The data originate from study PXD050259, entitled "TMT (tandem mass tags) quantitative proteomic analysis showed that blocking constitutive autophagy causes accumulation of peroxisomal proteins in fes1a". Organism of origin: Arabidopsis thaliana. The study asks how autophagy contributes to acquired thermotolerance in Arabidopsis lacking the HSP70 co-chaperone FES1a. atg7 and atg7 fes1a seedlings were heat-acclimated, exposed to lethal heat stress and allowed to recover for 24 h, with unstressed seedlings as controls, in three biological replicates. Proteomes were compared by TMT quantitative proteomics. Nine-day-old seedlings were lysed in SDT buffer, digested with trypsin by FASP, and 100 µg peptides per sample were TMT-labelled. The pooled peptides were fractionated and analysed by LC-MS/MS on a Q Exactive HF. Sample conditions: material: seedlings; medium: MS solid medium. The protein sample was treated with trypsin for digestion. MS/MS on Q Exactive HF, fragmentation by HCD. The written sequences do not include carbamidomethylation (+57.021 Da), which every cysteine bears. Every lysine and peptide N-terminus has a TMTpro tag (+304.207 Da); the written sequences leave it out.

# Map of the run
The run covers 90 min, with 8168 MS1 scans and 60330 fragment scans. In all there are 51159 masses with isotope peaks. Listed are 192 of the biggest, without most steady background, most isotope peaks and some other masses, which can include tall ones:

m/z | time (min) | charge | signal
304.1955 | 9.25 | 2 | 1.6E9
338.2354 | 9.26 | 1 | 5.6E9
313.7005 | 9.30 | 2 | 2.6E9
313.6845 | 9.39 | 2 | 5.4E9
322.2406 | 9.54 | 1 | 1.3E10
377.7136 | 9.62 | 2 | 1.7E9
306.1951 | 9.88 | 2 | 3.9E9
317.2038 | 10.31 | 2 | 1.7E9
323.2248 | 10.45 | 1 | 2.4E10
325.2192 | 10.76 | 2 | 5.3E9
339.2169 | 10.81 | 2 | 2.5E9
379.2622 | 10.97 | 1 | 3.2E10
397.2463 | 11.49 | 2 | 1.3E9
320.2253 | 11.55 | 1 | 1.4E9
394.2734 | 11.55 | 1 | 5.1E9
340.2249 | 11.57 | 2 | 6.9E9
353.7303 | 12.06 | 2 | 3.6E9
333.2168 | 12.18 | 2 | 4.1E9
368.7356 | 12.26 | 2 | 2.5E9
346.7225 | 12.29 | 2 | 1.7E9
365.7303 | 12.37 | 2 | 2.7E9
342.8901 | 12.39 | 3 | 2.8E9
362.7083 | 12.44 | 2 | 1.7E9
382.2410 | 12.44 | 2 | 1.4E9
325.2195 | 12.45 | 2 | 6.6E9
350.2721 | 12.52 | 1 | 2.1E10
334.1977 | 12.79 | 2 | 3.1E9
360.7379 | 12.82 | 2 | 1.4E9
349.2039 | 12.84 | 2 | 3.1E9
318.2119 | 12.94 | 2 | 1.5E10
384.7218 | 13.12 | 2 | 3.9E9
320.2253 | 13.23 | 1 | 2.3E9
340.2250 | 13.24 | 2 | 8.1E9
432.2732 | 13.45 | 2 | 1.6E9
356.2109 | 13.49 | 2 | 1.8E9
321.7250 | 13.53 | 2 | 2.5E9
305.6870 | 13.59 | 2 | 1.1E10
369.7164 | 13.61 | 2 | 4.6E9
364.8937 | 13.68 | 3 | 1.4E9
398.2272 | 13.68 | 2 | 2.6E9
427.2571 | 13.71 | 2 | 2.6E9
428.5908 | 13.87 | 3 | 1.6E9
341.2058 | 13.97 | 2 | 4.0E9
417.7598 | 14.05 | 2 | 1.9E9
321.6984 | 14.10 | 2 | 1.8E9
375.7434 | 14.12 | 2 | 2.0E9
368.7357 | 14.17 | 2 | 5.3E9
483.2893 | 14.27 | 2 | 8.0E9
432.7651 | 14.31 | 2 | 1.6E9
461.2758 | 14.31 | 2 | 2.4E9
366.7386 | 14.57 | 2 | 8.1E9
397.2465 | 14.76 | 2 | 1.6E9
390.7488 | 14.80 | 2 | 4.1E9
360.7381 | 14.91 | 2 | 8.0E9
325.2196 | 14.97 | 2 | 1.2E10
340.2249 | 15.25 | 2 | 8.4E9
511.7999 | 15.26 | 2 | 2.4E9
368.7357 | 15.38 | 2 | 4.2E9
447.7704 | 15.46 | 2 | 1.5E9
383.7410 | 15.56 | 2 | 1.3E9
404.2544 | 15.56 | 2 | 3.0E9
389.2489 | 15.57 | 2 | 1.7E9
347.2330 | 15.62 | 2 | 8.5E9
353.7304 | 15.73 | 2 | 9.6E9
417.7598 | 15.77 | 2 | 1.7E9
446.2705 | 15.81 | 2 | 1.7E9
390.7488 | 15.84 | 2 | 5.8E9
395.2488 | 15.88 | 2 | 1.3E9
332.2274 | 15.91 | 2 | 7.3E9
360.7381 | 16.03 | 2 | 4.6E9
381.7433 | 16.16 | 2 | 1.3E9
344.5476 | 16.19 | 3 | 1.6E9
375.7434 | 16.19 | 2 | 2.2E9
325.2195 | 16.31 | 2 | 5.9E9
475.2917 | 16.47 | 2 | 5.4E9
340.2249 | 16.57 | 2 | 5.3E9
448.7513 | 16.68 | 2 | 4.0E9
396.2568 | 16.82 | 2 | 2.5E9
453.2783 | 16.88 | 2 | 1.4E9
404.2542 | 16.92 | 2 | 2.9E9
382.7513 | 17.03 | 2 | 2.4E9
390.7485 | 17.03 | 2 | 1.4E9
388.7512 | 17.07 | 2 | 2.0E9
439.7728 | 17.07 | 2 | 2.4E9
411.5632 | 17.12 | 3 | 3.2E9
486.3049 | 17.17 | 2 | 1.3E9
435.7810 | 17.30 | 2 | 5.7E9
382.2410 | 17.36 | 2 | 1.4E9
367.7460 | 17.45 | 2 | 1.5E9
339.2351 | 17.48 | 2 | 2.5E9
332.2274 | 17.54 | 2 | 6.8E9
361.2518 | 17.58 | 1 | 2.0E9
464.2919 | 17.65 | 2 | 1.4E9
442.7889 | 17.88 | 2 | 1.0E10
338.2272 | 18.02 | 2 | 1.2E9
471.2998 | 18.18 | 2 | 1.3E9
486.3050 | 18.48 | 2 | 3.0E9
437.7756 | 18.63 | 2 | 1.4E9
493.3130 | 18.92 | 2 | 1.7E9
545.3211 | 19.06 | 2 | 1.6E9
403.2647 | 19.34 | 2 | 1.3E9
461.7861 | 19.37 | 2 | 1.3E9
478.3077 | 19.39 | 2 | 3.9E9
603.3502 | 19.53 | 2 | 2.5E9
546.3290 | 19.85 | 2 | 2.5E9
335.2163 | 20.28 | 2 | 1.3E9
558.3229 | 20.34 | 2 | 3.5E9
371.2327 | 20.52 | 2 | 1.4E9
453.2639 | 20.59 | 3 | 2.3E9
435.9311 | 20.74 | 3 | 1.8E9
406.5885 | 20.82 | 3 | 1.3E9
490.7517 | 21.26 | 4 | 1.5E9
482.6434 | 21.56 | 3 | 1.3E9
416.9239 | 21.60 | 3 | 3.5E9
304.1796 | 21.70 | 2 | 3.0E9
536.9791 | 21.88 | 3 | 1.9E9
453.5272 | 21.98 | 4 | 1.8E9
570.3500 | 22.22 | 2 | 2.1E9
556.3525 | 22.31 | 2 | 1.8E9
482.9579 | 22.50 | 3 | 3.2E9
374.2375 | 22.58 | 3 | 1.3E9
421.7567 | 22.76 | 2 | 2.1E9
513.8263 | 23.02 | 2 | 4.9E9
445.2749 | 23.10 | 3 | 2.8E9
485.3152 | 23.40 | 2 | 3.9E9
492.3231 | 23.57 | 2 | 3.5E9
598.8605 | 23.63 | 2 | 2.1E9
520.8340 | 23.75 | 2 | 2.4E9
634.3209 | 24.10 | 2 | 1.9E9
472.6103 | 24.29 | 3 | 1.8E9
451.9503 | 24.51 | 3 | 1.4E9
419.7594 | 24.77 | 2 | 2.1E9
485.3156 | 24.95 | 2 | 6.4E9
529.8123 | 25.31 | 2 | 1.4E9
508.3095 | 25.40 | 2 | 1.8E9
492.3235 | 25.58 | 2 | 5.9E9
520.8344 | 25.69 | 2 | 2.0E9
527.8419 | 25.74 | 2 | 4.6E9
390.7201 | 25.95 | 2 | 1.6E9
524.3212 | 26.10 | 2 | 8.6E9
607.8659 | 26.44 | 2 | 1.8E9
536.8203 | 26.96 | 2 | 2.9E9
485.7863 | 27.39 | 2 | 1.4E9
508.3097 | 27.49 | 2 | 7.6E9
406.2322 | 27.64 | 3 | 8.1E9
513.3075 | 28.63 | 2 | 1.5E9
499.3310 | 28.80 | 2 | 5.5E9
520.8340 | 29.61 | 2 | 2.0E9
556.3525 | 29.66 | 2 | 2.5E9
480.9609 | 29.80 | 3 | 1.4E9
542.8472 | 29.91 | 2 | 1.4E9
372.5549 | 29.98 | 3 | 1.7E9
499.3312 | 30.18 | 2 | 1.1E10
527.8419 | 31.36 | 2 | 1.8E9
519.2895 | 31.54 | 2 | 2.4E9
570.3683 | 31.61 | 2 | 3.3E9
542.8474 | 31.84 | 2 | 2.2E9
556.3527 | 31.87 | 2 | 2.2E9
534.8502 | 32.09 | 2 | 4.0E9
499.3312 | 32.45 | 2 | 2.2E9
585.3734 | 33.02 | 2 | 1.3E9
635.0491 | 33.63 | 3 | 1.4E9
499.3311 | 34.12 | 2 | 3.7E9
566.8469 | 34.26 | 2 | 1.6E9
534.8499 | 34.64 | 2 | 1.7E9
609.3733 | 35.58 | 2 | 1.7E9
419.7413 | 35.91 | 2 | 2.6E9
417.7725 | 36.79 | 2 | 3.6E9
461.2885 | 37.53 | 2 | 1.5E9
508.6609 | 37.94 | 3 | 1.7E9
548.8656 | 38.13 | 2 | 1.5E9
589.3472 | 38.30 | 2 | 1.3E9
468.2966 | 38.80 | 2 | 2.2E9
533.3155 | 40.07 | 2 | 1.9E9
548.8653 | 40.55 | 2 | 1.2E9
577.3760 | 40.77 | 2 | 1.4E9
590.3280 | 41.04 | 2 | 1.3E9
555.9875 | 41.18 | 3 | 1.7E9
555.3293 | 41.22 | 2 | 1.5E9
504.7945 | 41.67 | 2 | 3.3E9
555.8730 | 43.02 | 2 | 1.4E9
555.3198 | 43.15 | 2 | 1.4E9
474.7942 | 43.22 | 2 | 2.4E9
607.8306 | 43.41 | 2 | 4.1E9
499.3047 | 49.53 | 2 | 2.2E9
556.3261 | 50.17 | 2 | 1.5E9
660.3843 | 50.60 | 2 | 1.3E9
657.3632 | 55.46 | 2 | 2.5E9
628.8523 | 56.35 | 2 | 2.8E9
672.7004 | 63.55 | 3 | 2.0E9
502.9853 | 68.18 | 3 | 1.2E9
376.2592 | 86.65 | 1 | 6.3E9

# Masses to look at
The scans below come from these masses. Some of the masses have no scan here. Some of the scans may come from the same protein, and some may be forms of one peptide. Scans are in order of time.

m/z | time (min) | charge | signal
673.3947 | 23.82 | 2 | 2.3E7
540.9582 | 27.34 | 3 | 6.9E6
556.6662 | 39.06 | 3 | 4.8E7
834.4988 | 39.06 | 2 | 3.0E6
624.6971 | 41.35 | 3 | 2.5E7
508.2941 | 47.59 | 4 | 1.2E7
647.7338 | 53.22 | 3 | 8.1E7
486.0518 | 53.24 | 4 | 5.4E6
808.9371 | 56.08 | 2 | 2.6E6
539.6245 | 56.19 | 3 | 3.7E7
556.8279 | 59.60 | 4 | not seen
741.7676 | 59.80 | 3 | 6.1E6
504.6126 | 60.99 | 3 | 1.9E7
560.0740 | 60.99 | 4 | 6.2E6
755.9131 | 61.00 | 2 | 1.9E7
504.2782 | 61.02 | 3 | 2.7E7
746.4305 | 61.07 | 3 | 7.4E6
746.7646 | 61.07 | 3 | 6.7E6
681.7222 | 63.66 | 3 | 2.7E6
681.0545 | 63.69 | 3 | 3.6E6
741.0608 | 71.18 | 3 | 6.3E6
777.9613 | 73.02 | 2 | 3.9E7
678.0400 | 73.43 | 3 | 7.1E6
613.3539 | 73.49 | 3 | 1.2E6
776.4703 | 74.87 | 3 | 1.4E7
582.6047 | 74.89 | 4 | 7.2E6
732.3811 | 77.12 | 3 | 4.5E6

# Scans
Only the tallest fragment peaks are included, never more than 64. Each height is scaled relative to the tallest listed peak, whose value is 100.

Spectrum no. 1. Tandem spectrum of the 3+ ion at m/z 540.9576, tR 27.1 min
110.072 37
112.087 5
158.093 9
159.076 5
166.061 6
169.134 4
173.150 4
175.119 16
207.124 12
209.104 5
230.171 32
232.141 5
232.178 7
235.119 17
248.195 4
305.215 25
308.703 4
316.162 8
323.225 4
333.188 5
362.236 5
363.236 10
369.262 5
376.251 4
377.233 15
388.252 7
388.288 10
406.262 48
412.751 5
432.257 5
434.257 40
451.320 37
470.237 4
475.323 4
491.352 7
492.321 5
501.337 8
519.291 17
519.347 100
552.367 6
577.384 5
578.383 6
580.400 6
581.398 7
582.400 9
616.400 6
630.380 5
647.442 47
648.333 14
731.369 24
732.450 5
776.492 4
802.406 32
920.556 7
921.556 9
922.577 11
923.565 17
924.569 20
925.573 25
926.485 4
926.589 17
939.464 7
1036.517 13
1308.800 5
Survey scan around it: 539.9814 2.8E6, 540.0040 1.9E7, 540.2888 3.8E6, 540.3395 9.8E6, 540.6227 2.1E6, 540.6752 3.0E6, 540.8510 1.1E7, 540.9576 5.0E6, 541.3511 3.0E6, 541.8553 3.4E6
Shortlist:
* TLPHAM(+15.99)ESVTGR isolated at M+2, probability 0.99
Protein: Trigger factor-like protein TIG, Chloroplastic (TIG, Q8S9L5)
Explained peaks: 110.072 (immonium H); 112.087 (immonium R-NH3); 158.093 (y1-NH3); 175.119 (y1); 232.141 (y2); 305.215 (whole tag); 316.162 (y3-NH3); 333.188 (y3); 377.233 (b4++); 406.262 (b1); 412.751 (b5++); 432.257 (y4); 491.352 (a2); 501.337 (b2-H2O); 519.291 (y5); 519.347 (b2); 616.400 (b3); 648.333 (y6); 731.369 (y7-CH4SO); 802.406 (y8-CH4SO); 939.464 (y9-CH4SO); 1036.517 (y10-CH4SO)

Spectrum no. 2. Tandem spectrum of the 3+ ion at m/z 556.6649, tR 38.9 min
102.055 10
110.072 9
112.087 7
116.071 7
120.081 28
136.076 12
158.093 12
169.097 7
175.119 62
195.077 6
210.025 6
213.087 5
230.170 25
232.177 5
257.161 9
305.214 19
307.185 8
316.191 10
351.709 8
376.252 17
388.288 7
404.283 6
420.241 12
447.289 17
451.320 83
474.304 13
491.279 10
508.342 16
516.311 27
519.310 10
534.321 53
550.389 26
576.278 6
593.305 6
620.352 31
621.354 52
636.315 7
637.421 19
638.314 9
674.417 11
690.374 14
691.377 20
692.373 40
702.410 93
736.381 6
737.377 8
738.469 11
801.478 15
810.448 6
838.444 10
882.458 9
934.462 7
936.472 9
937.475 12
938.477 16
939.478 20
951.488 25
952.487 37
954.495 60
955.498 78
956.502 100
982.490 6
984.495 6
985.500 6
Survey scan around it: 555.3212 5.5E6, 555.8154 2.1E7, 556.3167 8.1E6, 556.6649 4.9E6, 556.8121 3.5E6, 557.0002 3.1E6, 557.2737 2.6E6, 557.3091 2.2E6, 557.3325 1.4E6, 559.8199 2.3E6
Shortlist:
* AASPAVETSVK, probability 0.99
Protein: Trigger factor-like protein TIG, Chloroplastic (TIG, Q8S9L5)
Explained peaks: 102.055 (immonium E); 305.214 (whole tag); 376.252 (b1); 447.289 (b2); 451.320 (y1); 516.311 (b3-H2O); 519.310 (y7++); 534.321 (b3); 550.389 (y2); 637.421 (y3); 674.417 (a5); 702.410 (b5); 738.469 (y4); 801.478 (b6)

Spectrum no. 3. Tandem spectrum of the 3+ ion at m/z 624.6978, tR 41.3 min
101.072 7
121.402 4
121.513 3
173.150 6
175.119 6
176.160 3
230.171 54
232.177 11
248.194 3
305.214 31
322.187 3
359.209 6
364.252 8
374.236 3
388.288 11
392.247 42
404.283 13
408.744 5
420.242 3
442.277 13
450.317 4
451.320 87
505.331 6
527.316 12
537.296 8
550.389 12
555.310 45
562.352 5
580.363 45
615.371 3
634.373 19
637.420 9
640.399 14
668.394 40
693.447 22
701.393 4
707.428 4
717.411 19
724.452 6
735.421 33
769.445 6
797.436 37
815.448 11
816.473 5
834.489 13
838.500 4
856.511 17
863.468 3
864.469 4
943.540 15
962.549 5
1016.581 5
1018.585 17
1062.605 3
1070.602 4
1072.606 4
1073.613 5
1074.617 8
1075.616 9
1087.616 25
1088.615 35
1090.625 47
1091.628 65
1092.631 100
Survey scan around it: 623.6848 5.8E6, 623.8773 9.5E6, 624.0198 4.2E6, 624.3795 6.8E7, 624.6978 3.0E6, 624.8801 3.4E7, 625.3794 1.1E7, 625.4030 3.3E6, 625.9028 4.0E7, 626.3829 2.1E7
Shortlist:
* VTETVQANSSVK isolated at M+1, probability 0.99
Protein: Trigger factor-like protein TIG, Chloroplastic (TIG, Q8S9L5)
Explained peaks: 101.072 (immonium Q); 305.214 (whole tag); 404.283 (b1); 451.320 (y1); 505.331 (b2); 550.389 (y2); 634.373 (b3); 637.420 (y3); 707.428 (y4-NH3); 717.411 (b4-H2O); 724.452 (y4); 735.421 (b4); 816.473 (b5-H2O); 834.489 (b5); 838.500 (y5); 962.549 (b6)

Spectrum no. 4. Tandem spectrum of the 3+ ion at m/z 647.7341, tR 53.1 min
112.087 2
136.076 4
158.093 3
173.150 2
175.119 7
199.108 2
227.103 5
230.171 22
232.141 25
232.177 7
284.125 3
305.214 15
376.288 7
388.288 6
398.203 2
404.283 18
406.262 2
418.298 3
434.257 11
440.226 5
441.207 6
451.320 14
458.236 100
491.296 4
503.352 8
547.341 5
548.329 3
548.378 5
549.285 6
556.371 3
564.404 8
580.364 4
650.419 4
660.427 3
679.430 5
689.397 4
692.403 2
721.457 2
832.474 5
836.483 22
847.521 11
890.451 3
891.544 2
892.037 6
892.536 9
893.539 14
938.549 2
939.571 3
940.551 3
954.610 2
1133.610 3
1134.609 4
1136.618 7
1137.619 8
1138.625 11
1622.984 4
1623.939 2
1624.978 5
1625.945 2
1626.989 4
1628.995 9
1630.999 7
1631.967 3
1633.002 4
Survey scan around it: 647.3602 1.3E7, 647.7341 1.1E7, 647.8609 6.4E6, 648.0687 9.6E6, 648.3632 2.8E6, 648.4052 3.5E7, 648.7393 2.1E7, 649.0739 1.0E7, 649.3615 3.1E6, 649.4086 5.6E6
Shortlist:
* EDKLPADLK, probability 0.90
Protein: Trigger factor-like protein TIG, Chloroplastic (TIG, Q8S9L5)
Explained peaks: 305.214 (whole tag); 406.262 (a1); 434.257 (b1); 451.320 (y1); 491.296 (b3++); 549.285 (b2); 564.404 (y2); 679.430 (y3); 689.397 (b7++); 847.521 (y5)
Likely interfering peptide: VVFADPEGR (2+), giving 175.119 (y1); 232.141 (y2); 458.236 (y4); 503.352 (b2); 650.419 (b3); 721.457 (b4); 836.483 (b5)

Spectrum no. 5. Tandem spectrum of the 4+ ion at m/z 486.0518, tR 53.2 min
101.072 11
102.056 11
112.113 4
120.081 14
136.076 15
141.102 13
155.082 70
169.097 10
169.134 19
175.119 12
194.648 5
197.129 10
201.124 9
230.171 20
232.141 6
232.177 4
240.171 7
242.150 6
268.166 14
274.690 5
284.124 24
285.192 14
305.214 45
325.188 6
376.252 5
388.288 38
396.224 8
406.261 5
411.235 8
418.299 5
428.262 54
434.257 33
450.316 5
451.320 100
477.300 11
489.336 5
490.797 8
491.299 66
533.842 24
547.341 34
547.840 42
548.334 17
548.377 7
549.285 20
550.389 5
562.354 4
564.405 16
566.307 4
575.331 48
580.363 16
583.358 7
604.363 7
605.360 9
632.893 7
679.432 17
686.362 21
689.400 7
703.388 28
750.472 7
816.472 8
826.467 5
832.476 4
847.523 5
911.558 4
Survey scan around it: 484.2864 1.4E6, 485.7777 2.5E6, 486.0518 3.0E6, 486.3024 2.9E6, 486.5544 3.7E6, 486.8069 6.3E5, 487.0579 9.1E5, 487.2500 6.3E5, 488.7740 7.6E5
The same neutral mass as scan 4, at another charge and at about the same time. Shared peaks include that scan's b1, b2, b3++, b7++, y1, y2, y3 and y5.
Shortlist:
* EDKLPADLK, probability 0.99
Protein: Trigger factor-like protein TIG, Chloroplastic (TIG, Q8S9L5)
Explained peaks: 102.056 (immonium E); 284.124 (PAD internal); 305.214 (whole tag); 406.261 (a1); 434.257 (b1); 451.320 (y1); 491.299 (b3++); 547.840 (b4++); 549.285 (b2); 564.405 (y2); 679.432 (y3); 689.400 (b7++); 750.472 (y4); 847.523 (y5)

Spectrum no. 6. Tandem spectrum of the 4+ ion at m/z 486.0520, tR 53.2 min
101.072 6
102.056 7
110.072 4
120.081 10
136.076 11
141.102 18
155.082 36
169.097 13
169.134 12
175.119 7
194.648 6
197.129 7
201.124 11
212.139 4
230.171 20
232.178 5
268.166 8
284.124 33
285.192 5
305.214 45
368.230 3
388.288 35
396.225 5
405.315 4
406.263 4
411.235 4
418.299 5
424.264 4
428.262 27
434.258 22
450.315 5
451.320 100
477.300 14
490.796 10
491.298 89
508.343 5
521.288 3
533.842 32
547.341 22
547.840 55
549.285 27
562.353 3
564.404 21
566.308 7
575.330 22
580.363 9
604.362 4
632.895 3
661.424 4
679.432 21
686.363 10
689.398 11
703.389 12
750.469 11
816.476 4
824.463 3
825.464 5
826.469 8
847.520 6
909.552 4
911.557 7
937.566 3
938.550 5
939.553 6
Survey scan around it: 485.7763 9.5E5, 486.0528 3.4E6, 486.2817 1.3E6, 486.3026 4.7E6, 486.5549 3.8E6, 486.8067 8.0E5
Same precursor as scan 5 and at about the same time. The peaks in common include that scan's b3++, b4++, b7++, y1, y2, y3, y4 and y5.
Shortlist:
* EDKLPADLK, probability 0.99
Protein: Trigger factor-like protein TIG, Chloroplastic (TIG, Q8S9L5)
Explained peaks: 102.056 (immonium E); 141.102 (PA-CO internal); 169.097 (PA internal); 284.124 (PAD internal); 305.214 (whole tag); 406.263 (a1); 424.264 (y5++); 434.258 (b1); 451.320 (y1); 491.298 (b3++); 521.288 (a2); 547.840 (b4++); 549.285 (b2); 564.404 (y2); 661.424 (y3-H2O); 679.432 (y3); 689.398 (b7++); 750.469 (y4); 847.520 (y5)

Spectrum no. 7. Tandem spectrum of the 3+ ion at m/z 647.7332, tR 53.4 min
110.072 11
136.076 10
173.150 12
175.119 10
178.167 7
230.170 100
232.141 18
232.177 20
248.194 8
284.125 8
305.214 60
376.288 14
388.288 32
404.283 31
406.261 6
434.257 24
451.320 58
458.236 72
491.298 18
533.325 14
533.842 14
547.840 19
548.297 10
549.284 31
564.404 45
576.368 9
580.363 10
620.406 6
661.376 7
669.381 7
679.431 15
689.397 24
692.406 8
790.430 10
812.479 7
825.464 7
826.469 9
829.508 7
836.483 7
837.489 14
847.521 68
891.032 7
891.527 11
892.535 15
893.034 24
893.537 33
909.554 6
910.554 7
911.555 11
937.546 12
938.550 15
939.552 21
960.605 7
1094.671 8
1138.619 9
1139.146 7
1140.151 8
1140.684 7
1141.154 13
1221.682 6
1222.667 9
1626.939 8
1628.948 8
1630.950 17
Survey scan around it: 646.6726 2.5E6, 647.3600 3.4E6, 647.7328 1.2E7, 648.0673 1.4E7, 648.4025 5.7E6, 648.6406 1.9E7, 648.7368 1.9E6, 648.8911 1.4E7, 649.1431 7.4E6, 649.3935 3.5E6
Same neutral mass as scan 5, in a different charge state and at about the same time. Recurring here: scan 5's b2, b3++, b4++, b7++, y1, y2, y3 and y5.
Shortlist:
* EDKLPADLK, probability 0.99
Protein: Trigger factor-like protein TIG, Chloroplastic (TIG, Q8S9L5)
Explained peaks: 284.125 (PAD internal); 305.214 (whole tag); 406.261 (a1); 434.257 (b1); 451.320 (y1); 491.298 (b3++); 547.840 (b4++); 549.284 (b2); 564.404 (y2); 679.431 (y3); 689.397 (b7++); 829.508 (y5-H2O); 847.521 (y5); 960.605 (y6); 1094.671 (b4)

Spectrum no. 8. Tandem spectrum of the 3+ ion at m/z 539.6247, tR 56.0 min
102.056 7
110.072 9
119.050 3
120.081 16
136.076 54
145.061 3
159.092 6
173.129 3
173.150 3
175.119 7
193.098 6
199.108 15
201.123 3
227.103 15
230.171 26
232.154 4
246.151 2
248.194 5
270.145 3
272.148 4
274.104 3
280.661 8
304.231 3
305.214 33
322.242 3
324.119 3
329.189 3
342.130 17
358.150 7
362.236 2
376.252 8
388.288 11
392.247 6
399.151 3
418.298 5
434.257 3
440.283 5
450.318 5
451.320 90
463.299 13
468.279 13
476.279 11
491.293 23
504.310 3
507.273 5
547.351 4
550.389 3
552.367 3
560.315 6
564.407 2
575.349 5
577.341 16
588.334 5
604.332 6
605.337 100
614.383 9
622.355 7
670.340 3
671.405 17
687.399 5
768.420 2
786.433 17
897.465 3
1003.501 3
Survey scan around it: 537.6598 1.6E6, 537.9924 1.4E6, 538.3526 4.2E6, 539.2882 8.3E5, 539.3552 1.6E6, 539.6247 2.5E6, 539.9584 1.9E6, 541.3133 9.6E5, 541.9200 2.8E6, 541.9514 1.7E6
Shortlist:
* WNPEDGYK, probability 0.99
Protein: Trigger factor-like protein TIG, Chloroplastic (TIG, Q8S9L5)
Explained peaks: 102.056 (immonium E); 136.076 (immonium Y); 159.092 (immonium W); 199.108 (PE-CO internal); 227.103 (PE internal); 305.214 (whole tag); 324.119 (PED-H2O internal); 342.130 (PED internal); 399.151 (PEDG internal); 451.320 (y1); 463.299 (a1); 491.293 (b1); 577.341 (a2); 605.337 (b2); 614.383 (y2); 671.405 (y3); 768.420 (y4-H2O); 786.433 (y4); 897.465 (y5-H2O)

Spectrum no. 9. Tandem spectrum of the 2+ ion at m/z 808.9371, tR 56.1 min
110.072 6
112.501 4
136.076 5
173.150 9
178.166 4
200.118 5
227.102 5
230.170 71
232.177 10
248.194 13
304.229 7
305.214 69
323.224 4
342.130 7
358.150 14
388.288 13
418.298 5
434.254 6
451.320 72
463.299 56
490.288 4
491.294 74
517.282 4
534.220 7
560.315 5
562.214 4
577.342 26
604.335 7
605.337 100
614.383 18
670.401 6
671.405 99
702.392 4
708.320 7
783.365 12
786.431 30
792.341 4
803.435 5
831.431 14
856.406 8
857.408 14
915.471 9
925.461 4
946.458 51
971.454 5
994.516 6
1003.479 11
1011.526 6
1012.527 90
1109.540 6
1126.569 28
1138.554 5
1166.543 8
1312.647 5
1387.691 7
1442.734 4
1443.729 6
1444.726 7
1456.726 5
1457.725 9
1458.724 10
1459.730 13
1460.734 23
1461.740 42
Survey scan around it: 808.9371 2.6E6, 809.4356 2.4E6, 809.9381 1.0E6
Same neutral mass as scan 8, in a different charge state and at about the same time. Shared peaks include scan 8's b1, b2, y1, y2, y3 and y4.
Shortlist:
* WNPEDGYK, probability 0.90
Protein: Trigger factor-like protein TIG, Chloroplastic (TIG, Q8S9L5)
Explained peaks: 136.076 (immonium Y); 227.102 (PE internal); 305.214 (whole tag); 342.130 (PED internal); 451.320 (y1); 463.299 (a1); 491.294 (b1); 562.214 (PEDGY internal); 577.342 (a2); 605.337 (b2); 614.383 (y2); 671.405 (y3); 702.392 (b3); 786.431 (y4); 803.435 (a4); 831.431 (b4); 915.471 (y5); 946.458 (b5); 994.516 (y6-H2O); 1003.479 (b6); 1012.527 (y6); 1109.540 (y7-NH3); 1126.569 (y7); 1138.554 (a7); 1166.543 (b7)

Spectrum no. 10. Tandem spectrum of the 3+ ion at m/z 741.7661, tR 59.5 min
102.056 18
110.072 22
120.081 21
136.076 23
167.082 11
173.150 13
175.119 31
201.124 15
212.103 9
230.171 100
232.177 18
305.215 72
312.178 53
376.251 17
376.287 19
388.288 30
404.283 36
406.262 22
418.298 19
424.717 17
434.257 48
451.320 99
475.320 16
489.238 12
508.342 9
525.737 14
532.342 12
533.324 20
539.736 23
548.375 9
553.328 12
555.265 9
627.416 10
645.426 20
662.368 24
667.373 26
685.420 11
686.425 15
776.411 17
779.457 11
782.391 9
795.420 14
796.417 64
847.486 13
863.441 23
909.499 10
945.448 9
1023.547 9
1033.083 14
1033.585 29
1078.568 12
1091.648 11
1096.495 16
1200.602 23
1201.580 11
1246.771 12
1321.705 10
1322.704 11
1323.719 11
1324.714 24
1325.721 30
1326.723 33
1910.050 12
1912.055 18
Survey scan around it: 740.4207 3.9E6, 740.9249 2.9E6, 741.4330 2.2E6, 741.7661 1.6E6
Shortlist:
* EVENSISEFKK isolated at M+1, probability 0.99
Protein: Trigger factor-like protein TIG, Chloroplastic (TIG, Q8S9L5)
Explained peaks: 102.056 (immonium E); 120.081 (immonium F); 305.215 (whole tag); 406.262 (a1); 434.257 (b1); 451.320 (y1); 533.324 (b2); 662.368 (b3); 776.411 (b4); 863.441 (b5); 1246.771 (y5)

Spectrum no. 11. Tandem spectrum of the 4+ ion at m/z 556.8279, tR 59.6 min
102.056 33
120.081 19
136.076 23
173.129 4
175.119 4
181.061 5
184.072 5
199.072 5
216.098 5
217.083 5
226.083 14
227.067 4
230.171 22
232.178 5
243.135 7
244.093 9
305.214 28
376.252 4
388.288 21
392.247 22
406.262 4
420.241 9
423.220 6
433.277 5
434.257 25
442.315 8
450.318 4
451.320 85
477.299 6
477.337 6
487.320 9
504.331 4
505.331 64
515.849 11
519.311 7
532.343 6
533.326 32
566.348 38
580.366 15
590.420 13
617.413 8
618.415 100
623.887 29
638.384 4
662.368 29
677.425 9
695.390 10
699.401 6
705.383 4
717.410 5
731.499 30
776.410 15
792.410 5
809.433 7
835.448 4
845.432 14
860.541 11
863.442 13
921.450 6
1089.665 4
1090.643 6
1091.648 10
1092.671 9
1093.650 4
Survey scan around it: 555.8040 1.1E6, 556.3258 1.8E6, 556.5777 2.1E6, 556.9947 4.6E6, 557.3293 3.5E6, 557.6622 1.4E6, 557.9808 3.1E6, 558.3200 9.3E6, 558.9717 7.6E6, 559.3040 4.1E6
Shortlist:
* EVENSISEFKK isolated at M+2, probability 0.99
Protein: Trigger factor-like protein TIG, Chloroplastic (TIG, Q8S9L5)
Explained peaks: 102.056 (immonium E); 120.081 (immonium F); 305.214 (whole tag); 406.262 (a1); 434.257 (b1); 442.315 (y2++); 451.320 (y1); 505.331 (a2); 515.849 (y3++); 533.326 (b2); 580.366 (y4++); 623.887 (y5++); 662.368 (b3); 776.410 (b4); 835.448 (a5); 845.432 (b5-H2O); 863.442 (b5)

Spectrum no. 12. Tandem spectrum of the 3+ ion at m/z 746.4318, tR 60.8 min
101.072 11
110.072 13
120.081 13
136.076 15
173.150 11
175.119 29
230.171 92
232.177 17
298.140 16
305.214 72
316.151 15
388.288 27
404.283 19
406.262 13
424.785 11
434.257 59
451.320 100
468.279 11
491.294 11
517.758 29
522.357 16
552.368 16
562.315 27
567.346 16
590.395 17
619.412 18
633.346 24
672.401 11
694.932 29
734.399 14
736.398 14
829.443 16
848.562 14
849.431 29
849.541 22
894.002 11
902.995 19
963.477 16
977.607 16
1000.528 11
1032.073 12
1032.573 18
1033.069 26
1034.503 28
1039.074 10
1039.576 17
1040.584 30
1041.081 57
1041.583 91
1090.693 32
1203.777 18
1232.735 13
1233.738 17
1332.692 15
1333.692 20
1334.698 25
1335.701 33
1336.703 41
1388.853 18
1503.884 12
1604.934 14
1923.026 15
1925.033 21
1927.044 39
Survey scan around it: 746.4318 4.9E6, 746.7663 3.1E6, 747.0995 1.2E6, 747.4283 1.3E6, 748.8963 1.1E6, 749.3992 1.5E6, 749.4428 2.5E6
Shortlist:
* EQATDNAILEQIRK, probability 0.99
Protein: Trigger factor-like protein TIG, Chloroplastic (TIG, Q8S9L5)
Explained peaks: 101.072 (immonium Q); 305.214 (whole tag); 406.262 (a1); 424.785 (y4++); 434.257 (b1); 451.320 (y1); 562.315 (b2); 590.395 (y2-NH3); 633.346 (b3); 694.932 (y9++); 734.399 (b4); 848.562 (y4); 849.431 (b5); 963.477 (b6); 977.607 (y5); 1034.503 (b7); 1090.693 (y6); 1203.777 (y7); 1388.853 (y9); 1503.884 (y10); 1604.934 (y11)

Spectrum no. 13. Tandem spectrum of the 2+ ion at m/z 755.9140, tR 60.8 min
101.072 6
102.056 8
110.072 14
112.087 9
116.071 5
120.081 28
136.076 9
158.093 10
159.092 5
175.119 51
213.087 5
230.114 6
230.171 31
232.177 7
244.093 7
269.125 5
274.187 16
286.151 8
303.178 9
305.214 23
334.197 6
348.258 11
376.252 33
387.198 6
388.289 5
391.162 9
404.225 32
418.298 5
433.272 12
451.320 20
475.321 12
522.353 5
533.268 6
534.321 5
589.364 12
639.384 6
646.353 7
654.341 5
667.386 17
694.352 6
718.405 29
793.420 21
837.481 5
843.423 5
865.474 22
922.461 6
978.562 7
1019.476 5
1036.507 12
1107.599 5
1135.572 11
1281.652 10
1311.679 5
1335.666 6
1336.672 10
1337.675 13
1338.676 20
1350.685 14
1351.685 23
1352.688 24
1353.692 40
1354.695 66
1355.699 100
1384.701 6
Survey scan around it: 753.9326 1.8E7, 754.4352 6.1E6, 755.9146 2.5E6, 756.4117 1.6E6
Shortlist:
* AVNEFLETQR, probability 0.99
Protein: Trigger factor-like protein TIG, Chloroplastic (TIG, Q8S9L5)
Explained peaks: 101.072 (immonium Q); 102.056 (immonium E); 112.087 (immonium R-NH3); 120.081 (immonium F); 158.093 (y1-NH3); 175.119 (y1); 286.151 (y2-NH3); 303.178 (y2); 305.214 (whole tag); 348.258 (a1); 376.252 (b1); 387.198 (y3-NH3); 391.162 (NEF internal); 404.225 (y3); 475.321 (b2); 533.268 (y4); 589.364 (b3); 646.353 (y5); 718.405 (b4); 793.420 (y6); 837.481 (a5); 865.474 (b5); 922.461 (y7); 978.562 (b6); 1019.476 (y8-NH3); 1036.507 (y8); 1107.599 (b7); 1135.572 (y9)

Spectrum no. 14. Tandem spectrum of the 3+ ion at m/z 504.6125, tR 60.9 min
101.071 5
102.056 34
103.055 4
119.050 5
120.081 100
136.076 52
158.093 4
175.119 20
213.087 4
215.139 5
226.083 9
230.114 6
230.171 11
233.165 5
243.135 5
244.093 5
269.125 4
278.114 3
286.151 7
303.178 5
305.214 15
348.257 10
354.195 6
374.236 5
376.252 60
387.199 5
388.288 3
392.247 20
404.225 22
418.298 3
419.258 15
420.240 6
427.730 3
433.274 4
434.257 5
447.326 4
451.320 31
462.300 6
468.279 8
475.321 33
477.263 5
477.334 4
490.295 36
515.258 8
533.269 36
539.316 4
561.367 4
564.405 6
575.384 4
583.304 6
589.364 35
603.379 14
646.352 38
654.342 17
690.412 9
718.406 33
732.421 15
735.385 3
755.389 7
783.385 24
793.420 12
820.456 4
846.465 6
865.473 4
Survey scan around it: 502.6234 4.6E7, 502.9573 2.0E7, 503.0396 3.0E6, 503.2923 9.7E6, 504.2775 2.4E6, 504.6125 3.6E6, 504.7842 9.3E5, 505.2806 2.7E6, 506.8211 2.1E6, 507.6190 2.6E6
Shortlist:
* AVNEFLETQR isolated at M+1, probability 0.99
Protein: Trigger factor-like protein TIG, Chloroplastic (TIG, Q8S9L5)
Explained peaks: 101.071 (immonium Q); 102.056 (immonium E); 120.081 (immonium F); 158.093 (y1-NH3); 175.119 (y1); 215.139 (LE-CO internal); 226.083 (NE-H2O internal); 230.114 (TQ internal); 243.135 (LE internal); 244.093 (NE internal); 286.151 (y2-NH3); 303.178 (y2); 305.214 (whole tag); 348.257 (a1); 376.252 (b1); 387.199 (y3-NH3); 404.225 (y3); 447.326 (a2); 475.321 (b2); 515.258 (y4-H2O); 533.269 (y4); 561.367 (a3); 589.364 (b3); 646.352 (y5); 690.412 (a4); 718.406 (b4); 793.420 (y6); 865.473 (b5)

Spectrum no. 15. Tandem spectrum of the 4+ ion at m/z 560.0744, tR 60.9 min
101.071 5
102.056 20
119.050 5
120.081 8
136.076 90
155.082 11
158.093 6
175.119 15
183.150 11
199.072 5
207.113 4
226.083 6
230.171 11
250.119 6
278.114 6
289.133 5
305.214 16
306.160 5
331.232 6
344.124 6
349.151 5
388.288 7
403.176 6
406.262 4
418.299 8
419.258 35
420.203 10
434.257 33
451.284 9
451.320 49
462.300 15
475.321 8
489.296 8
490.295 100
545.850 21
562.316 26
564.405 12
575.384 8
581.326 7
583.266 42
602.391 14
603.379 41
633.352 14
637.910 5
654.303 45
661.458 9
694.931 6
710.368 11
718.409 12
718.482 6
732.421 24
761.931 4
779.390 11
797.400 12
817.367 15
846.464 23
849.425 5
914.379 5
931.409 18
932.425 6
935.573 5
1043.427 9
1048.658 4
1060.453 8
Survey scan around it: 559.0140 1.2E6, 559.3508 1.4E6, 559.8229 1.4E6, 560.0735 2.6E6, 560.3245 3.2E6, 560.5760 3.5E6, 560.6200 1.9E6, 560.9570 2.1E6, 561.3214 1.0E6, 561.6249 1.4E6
The same neutral mass as scan 12, in a different charge state and at about the same time. The peaks in common include that scan's b1, b2, b3, b5, y1 and y9++.
Shortlist:
* EQATDNAILEQIRK, probability 0.95
Protein: Trigger factor-like protein TIG, Chloroplastic (TIG, Q8S9L5)
Explained peaks: 101.071 (immonium Q); 102.056 (immonium E); 305.214 (whole tag); 406.262 (a1); 434.257 (b1); 451.320 (y1); 545.850 (y6++); 562.316 (b2); 602.391 (y7++); 633.352 (b3); 637.910 (y8++); 694.931 (y9++); 849.425 (b5)
Likely interfering peptide: EFESYGPIK (3+), giving 564.405 (y2); 581.326 (b2); 661.458 (y3); 710.368 (b3); 718.482 (y4); 797.400 (b4)

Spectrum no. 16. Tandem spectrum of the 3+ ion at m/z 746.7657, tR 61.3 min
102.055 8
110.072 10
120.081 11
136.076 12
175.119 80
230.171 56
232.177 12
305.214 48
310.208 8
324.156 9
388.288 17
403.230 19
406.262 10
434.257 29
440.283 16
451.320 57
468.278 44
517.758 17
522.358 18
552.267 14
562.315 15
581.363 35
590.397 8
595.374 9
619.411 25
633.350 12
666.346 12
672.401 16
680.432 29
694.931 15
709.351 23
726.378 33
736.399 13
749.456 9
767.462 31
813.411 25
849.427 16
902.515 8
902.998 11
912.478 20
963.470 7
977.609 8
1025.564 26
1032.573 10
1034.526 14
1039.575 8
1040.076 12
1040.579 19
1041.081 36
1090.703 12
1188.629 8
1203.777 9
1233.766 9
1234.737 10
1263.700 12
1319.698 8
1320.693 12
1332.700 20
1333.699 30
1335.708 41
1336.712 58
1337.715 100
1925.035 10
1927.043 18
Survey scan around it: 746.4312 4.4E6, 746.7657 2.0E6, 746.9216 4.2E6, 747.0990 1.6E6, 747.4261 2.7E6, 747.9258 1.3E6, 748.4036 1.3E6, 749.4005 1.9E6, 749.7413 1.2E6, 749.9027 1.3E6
Shortlist:
* EQATDNAILEQIRK isolated at M+1, probability 0.99
Protein: Trigger factor-like protein TIG, Chloroplastic (TIG, Q8S9L5)
Explained peaks: 102.055 (immonium E); 305.214 (whole tag); 406.262 (a1); 434.257 (b1); 451.320 (y1); 562.315 (b2); 590.397 (y2-NH3); 633.350 (b3); 694.931 (y9++); 849.427 (b5); 902.515 (y13++); 963.470 (b6); 977.609 (y5); 1203.777 (y7)

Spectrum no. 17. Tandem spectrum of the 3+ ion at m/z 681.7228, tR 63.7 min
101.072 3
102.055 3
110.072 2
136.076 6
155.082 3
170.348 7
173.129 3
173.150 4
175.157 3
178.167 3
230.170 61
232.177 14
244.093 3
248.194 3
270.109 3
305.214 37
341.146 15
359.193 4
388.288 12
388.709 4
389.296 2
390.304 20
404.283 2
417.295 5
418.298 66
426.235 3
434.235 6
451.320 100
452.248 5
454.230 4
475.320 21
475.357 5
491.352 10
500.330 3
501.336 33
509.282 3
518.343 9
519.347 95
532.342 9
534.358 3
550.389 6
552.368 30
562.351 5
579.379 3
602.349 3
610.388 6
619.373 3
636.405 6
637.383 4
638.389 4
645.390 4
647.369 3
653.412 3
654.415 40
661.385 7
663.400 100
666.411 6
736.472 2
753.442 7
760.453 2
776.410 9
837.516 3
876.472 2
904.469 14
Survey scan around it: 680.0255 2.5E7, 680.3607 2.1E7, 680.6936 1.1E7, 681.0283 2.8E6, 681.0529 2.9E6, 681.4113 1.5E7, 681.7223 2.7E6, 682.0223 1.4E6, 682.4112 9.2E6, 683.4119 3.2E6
Shortlist:
* LNEDQLASLSSQK isolated at M+2, probability 0.99
Protein: Trigger factor-like protein TIG, Chloroplastic (TIG, Q8S9L5)
Explained peaks: 101.072 (immonium Q); 102.055 (immonium E); 305.214 (whole tag); 359.193 (ASLS internal); 390.304 (a1); 418.298 (b1); 451.320 (y1); 532.342 (b2); 562.351 (y2-NH3); 579.379 (y2); 661.385 (b3); 666.411 (y3); 753.442 (y4); 776.410 (b4); 876.472 (a5); 904.469 (b5)

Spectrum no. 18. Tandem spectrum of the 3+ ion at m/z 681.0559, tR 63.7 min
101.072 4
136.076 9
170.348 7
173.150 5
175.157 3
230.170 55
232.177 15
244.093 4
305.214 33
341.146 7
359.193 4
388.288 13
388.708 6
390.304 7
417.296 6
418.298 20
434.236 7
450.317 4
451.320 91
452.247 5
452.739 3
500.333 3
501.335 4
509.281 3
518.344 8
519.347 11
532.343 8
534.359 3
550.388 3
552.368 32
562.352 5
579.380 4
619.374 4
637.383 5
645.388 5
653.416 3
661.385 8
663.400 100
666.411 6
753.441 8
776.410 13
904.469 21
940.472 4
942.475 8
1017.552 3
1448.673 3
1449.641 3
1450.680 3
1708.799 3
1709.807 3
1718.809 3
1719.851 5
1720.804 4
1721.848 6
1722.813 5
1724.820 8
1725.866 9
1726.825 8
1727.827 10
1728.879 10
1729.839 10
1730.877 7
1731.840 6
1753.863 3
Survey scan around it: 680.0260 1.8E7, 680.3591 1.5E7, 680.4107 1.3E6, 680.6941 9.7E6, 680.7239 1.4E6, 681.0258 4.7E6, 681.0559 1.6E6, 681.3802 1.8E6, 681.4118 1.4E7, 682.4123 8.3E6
Shortlist:
* LNEDQLASLSSQK, probability 0.99
Protein: Trigger factor-like protein TIG, Chloroplastic (TIG, Q8S9L5)
Explained peaks: 101.072 (immonium Q); 305.214 (whole tag); 359.193 (ASLS internal); 390.304 (a1); 418.298 (b1); 451.320 (y1); 532.343 (b2); 562.352 (y2-NH3); 579.380 (y2); 661.385 (b3); 666.411 (y3); 753.441 (y4); 776.410 (b4); 904.469 (b5); 1017.552 (b6)

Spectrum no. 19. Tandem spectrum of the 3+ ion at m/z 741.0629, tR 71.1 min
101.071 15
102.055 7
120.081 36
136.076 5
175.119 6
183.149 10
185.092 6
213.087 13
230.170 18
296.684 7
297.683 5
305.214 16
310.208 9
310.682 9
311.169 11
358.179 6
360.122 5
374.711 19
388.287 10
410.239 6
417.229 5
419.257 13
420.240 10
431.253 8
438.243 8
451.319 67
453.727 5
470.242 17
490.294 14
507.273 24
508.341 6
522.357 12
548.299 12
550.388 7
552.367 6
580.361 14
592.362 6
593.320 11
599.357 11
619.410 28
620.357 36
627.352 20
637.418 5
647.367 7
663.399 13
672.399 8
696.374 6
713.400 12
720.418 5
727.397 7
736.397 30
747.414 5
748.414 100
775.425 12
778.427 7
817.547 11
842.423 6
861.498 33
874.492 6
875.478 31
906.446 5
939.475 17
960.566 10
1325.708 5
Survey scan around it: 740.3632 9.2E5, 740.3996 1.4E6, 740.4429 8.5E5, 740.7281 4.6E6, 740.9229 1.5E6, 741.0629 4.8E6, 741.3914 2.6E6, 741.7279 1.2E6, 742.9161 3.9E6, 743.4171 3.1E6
Shortlist:
* DSIQIVSSFPDM(+15.99)EK isolated at M+1, probability 0.99
Protein: Trigger factor-like protein TIG, Chloroplastic (TIG, Q8S9L5)
Explained peaks: 101.071 (immonium Q); 102.055 (immonium E); 120.081 (immonium F); 185.092 (PD-CO internal); 213.087 (PD internal); 305.214 (whole tag); 360.122 (PDM(+15.99) internal); 420.240 (b1); 438.243 (y5-CH4SO++); 451.319 (y1); 470.242 (y5++); 507.273 (b2); 580.361 (y2); 592.362 (a3); 620.357 (b3); 663.399 (y3-CH4SO); 720.418 (a4); 727.397 (y3); 748.414 (b4); 778.427 (y4-CH4SO); 842.423 (y4); 861.498 (b5); 875.478 (y5-CH4SO); 939.475 (y5); 960.566 (b6)

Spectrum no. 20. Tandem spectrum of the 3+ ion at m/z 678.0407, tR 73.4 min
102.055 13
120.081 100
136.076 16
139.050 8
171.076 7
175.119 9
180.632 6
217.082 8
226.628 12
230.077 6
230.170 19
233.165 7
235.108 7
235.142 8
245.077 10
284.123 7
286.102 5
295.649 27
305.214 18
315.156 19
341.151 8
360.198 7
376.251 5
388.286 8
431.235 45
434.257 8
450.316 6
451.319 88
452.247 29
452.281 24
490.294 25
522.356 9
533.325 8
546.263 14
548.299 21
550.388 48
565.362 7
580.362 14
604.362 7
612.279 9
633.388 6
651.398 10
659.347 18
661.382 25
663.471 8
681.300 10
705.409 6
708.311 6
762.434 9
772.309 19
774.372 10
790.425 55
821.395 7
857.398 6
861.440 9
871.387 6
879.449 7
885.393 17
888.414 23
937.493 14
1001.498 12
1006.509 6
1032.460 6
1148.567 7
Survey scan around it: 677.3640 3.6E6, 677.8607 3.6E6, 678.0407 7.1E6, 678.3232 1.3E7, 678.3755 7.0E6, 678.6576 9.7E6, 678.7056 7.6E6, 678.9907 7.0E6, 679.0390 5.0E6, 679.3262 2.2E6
Shortlist:
* ENLEFSTDELVK, probability 0.99
Protein: Trigger factor-like protein TIG, Chloroplastic (TIG, Q8S9L5)
Explained peaks: 102.055 (immonium E); 120.081 (immonium F); 305.214 (whole tag); 434.257 (b1); 451.319 (y1); 548.299 (b2); 550.388 (y2); 633.388 (a3); 661.382 (b3); 663.471 (y3); 762.434 (a4); 790.425 (b4); 937.493 (b5); 1006.509 (b6-H2O)
Likely interfering peptide: M(+15.99)CCLFINDLDAGAGR (3+), giving 175.119 (y1); 360.198 (y4); 431.235 (y5); 546.263 (y6); 612.279 (b2); 659.347 (y7); 772.309 (b3); 774.372 (y8); 885.393 (b4); 888.414 (y9); 1001.498 (y10); 1032.460 (b5); 1148.567 (y11)

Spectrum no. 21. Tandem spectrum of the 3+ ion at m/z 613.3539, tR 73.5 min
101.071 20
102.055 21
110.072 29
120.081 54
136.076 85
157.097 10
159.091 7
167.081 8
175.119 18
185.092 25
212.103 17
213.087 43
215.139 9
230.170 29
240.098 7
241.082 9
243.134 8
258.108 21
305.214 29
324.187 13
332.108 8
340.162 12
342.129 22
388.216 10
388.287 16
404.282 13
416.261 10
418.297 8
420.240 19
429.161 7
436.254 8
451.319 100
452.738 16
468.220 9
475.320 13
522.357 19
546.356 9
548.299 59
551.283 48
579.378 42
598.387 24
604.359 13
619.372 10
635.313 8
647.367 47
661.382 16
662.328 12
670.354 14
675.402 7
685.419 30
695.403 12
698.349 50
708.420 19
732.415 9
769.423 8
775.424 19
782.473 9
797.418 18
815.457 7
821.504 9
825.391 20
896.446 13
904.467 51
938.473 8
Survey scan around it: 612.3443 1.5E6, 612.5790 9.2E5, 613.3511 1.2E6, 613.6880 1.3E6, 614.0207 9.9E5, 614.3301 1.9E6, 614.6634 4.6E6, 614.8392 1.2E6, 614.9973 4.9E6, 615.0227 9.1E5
Shortlist:
* DQVQEILEGAK, probability 0.99
Protein: Trigger factor-like protein TIG, Chloroplastic (TIG, Q8S9L5)
Explained peaks: 101.071 (immonium Q); 102.055 (immonium E); 240.098 (EGA-H2O internal); 258.108 (EGA internal); 305.214 (whole tag); 420.240 (b1); 451.319 (y1); 522.357 (y2); 548.299 (b2); 579.378 (y3); 619.372 (a3); 647.367 (b3); 708.420 (y4); 775.424 (b4); 821.504 (y5); 904.467 (b5)

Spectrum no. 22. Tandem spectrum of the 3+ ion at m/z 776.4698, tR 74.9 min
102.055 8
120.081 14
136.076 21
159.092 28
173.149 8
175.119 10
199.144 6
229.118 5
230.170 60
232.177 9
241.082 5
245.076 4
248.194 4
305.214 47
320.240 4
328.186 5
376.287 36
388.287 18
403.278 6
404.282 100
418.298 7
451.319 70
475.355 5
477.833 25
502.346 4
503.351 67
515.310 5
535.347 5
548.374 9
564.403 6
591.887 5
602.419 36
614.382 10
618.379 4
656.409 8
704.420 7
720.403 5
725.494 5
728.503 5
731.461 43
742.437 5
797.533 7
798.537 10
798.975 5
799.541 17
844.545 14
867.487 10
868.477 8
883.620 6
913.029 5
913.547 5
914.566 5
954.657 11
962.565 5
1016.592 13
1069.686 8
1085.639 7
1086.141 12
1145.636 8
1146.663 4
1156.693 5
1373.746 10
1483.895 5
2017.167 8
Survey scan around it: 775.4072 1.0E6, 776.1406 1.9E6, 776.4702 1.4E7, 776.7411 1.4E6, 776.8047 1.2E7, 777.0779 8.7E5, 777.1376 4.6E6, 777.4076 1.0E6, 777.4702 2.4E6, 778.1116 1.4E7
Shortlist:
* VVVELGDEIDAKK, probability 0.99
Protein: Trigger factor-like protein TIG, Chloroplastic (TIG, Q8S9L5)
Explained peaks: 102.055 (immonium E); 199.144 (VV internal); 229.118 (VE internal); 245.076 (DE internal); 305.214 (whole tag); 328.186 (VVE internal); 376.287 (a1); 404.282 (b1); 451.319 (y1); 475.355 (a2); 477.833 (y3++); 503.351 (b2); 535.347 (y4++); 591.887 (y5++); 602.419 (b3); 656.409 (y6++); 731.461 (b4); 742.437 (y8++); 798.975 (y9++); 844.545 (b5); 883.620 (y2); 913.029 (y11++); 954.657 (y3); 962.565 (y12++); 1016.592 (b7); 1069.686 (y4); 1145.636 (b8); 1373.746 (b10)

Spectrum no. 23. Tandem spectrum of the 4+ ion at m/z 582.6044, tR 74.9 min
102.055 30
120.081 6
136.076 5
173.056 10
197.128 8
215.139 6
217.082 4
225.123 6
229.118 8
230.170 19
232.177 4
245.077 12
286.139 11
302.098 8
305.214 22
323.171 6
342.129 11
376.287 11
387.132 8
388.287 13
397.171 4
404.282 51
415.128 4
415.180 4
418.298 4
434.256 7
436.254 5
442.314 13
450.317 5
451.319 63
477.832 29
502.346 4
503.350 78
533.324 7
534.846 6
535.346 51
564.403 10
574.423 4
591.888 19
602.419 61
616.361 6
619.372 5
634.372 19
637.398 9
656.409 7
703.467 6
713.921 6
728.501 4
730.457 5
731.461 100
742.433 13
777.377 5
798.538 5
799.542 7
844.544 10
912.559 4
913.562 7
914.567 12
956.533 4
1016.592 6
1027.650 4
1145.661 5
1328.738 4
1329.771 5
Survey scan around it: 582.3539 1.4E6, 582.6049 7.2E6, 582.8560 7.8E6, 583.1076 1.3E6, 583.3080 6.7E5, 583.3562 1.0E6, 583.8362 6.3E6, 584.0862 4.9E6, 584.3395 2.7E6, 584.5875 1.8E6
Same neutral mass as scan 22, at another charge and at about the same time. The peaks in common include that scan's b5, b7, y1, y3++, y4++, y5++, y6++ and y8++.
Shortlist:
* VVVELGDEIDAKK, probability 0.99
Protein: Trigger factor-like protein TIG, Chloroplastic (TIG, Q8S9L5)
Explained peaks: 102.055 (immonium E); 173.056 (GD internal); 217.082 (DE-CO internal); 229.118 (VE internal); 245.077 (DE internal); 286.139 (LGD internal); 302.098 (GDE internal); 305.214 (whole tag); 376.287 (a1); 404.282 (b1); 415.180 (ELGD internal); 442.314 (y2++); 451.319 (y1); 477.832 (y3++); 503.350 (b2); 535.346 (y4++); 574.423 (a3); 591.888 (y5++); 602.419 (b3); 619.372 (DAK internal); 656.409 (y6++); 703.467 (a4); 713.921 (y7++); 731.461 (b4); 742.433 (y8++); 844.544 (b5); 1016.592 (b7)

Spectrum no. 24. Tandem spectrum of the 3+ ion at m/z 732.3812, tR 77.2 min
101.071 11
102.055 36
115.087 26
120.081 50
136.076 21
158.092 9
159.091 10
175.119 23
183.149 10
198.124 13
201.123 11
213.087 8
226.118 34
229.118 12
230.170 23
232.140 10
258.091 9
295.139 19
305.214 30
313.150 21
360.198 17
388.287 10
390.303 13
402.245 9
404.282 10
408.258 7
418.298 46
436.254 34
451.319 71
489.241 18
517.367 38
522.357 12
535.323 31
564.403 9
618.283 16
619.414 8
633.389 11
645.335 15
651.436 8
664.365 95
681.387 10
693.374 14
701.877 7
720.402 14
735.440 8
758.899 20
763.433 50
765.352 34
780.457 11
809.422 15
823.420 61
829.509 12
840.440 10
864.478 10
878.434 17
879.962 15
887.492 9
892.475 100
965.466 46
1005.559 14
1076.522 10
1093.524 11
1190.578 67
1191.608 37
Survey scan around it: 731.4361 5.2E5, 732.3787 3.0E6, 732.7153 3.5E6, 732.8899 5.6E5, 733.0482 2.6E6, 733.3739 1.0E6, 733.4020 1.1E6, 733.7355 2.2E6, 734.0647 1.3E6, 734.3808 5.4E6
Shortlist:
* MVEVEIPQSLFEEQGR, probability 0.99
Protein: Trigger factor-like protein TIG, Chloroplastic (TIG, Q8S9L5)
Explained peaks: 101.071 (immonium Q); 102.055 (immonium E); 120.081 (immonium F); 158.092 (y1-NH3); 175.119 (y1); 198.124 (PQ-CO internal); 201.123 (SL internal); 226.118 (PQ internal); 229.118 (VE internal); 232.140 (y2); 295.139 (PQS-H2O internal); 305.214 (whole tag); 313.150 (PQS internal); 360.198 (y3); 408.258 (a1); 436.254 (b1); 489.241 (y4); 535.323 (b2); 618.283 (y5); 664.365 (b3); 735.440 (a4); 763.433 (b4); 765.352 (y6); 864.478 (a5); 878.434 (y7); 892.475 (b5); 965.466 (y8); 1005.559 (b6); 1093.524 (y9); 1190.578 (y10)

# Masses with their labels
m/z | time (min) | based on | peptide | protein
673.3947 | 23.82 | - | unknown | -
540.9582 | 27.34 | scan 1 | TLPHAM(+15.99)ESVTGR isolated at M+2 | TIG
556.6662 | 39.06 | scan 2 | AASPAVETSVK | TIG
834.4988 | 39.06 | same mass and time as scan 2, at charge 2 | AASPAVETSVK | TIG
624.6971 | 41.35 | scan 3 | VTETVQANSSVK isolated at M+1 | TIG
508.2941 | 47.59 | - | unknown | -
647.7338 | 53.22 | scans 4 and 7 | EDKLPADLK | TIG
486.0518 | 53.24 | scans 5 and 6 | EDKLPADLK | TIG
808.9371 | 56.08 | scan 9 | WNPEDGYK | TIG
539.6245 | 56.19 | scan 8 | WNPEDGYK | TIG
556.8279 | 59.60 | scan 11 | EVENSISEFKK isolated at M+2 | TIG
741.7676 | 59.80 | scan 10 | EVENSISEFKK isolated at M+1 | TIG
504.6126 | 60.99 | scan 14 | AVNEFLETQR isolated at M+1 | TIG
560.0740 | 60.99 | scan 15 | EQATDNAILEQIRK | TIG
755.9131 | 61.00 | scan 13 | AVNEFLETQR | TIG
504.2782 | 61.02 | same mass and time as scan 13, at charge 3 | AVNEFLETQR | TIG
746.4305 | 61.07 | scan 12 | EQATDNAILEQIRK | TIG
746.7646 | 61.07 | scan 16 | EQATDNAILEQIRK isolated at M+1 | TIG
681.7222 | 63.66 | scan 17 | LNEDQLASLSSQK isolated at M+2 | TIG
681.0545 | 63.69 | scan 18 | LNEDQLASLSSQK | TIG
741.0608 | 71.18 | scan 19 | DSIQIVSSFPDM(+15.99)EK isolated at M+1 | TIG
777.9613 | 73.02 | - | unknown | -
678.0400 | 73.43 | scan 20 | ENLEFSTDELVK | TIG
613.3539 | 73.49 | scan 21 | DQVQEILEGAK | TIG
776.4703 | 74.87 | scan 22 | VVVELGDEIDAKK | TIG
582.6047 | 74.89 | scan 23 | VVVELGDEIDAKK | TIG
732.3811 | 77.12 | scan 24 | MVEVEIPQSLFEEQGR | TIG

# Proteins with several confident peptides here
- Scans 1, 2, 3, 4, 5, 6, 7, 8, 9, 10, 11, 12, 13, 14, 15, 16, 17, 18, 19, 20, 21, 22, 23 and 24: 14 peptides of Trigger factor-like protein TIG, Chloroplastic (TIG, Q8S9L5). These scans cover residues 78-109, 171-182, 186-199, 221-228, 232-244, 400-429, 445-467, 487-509 and 521-531 of its 547 residues.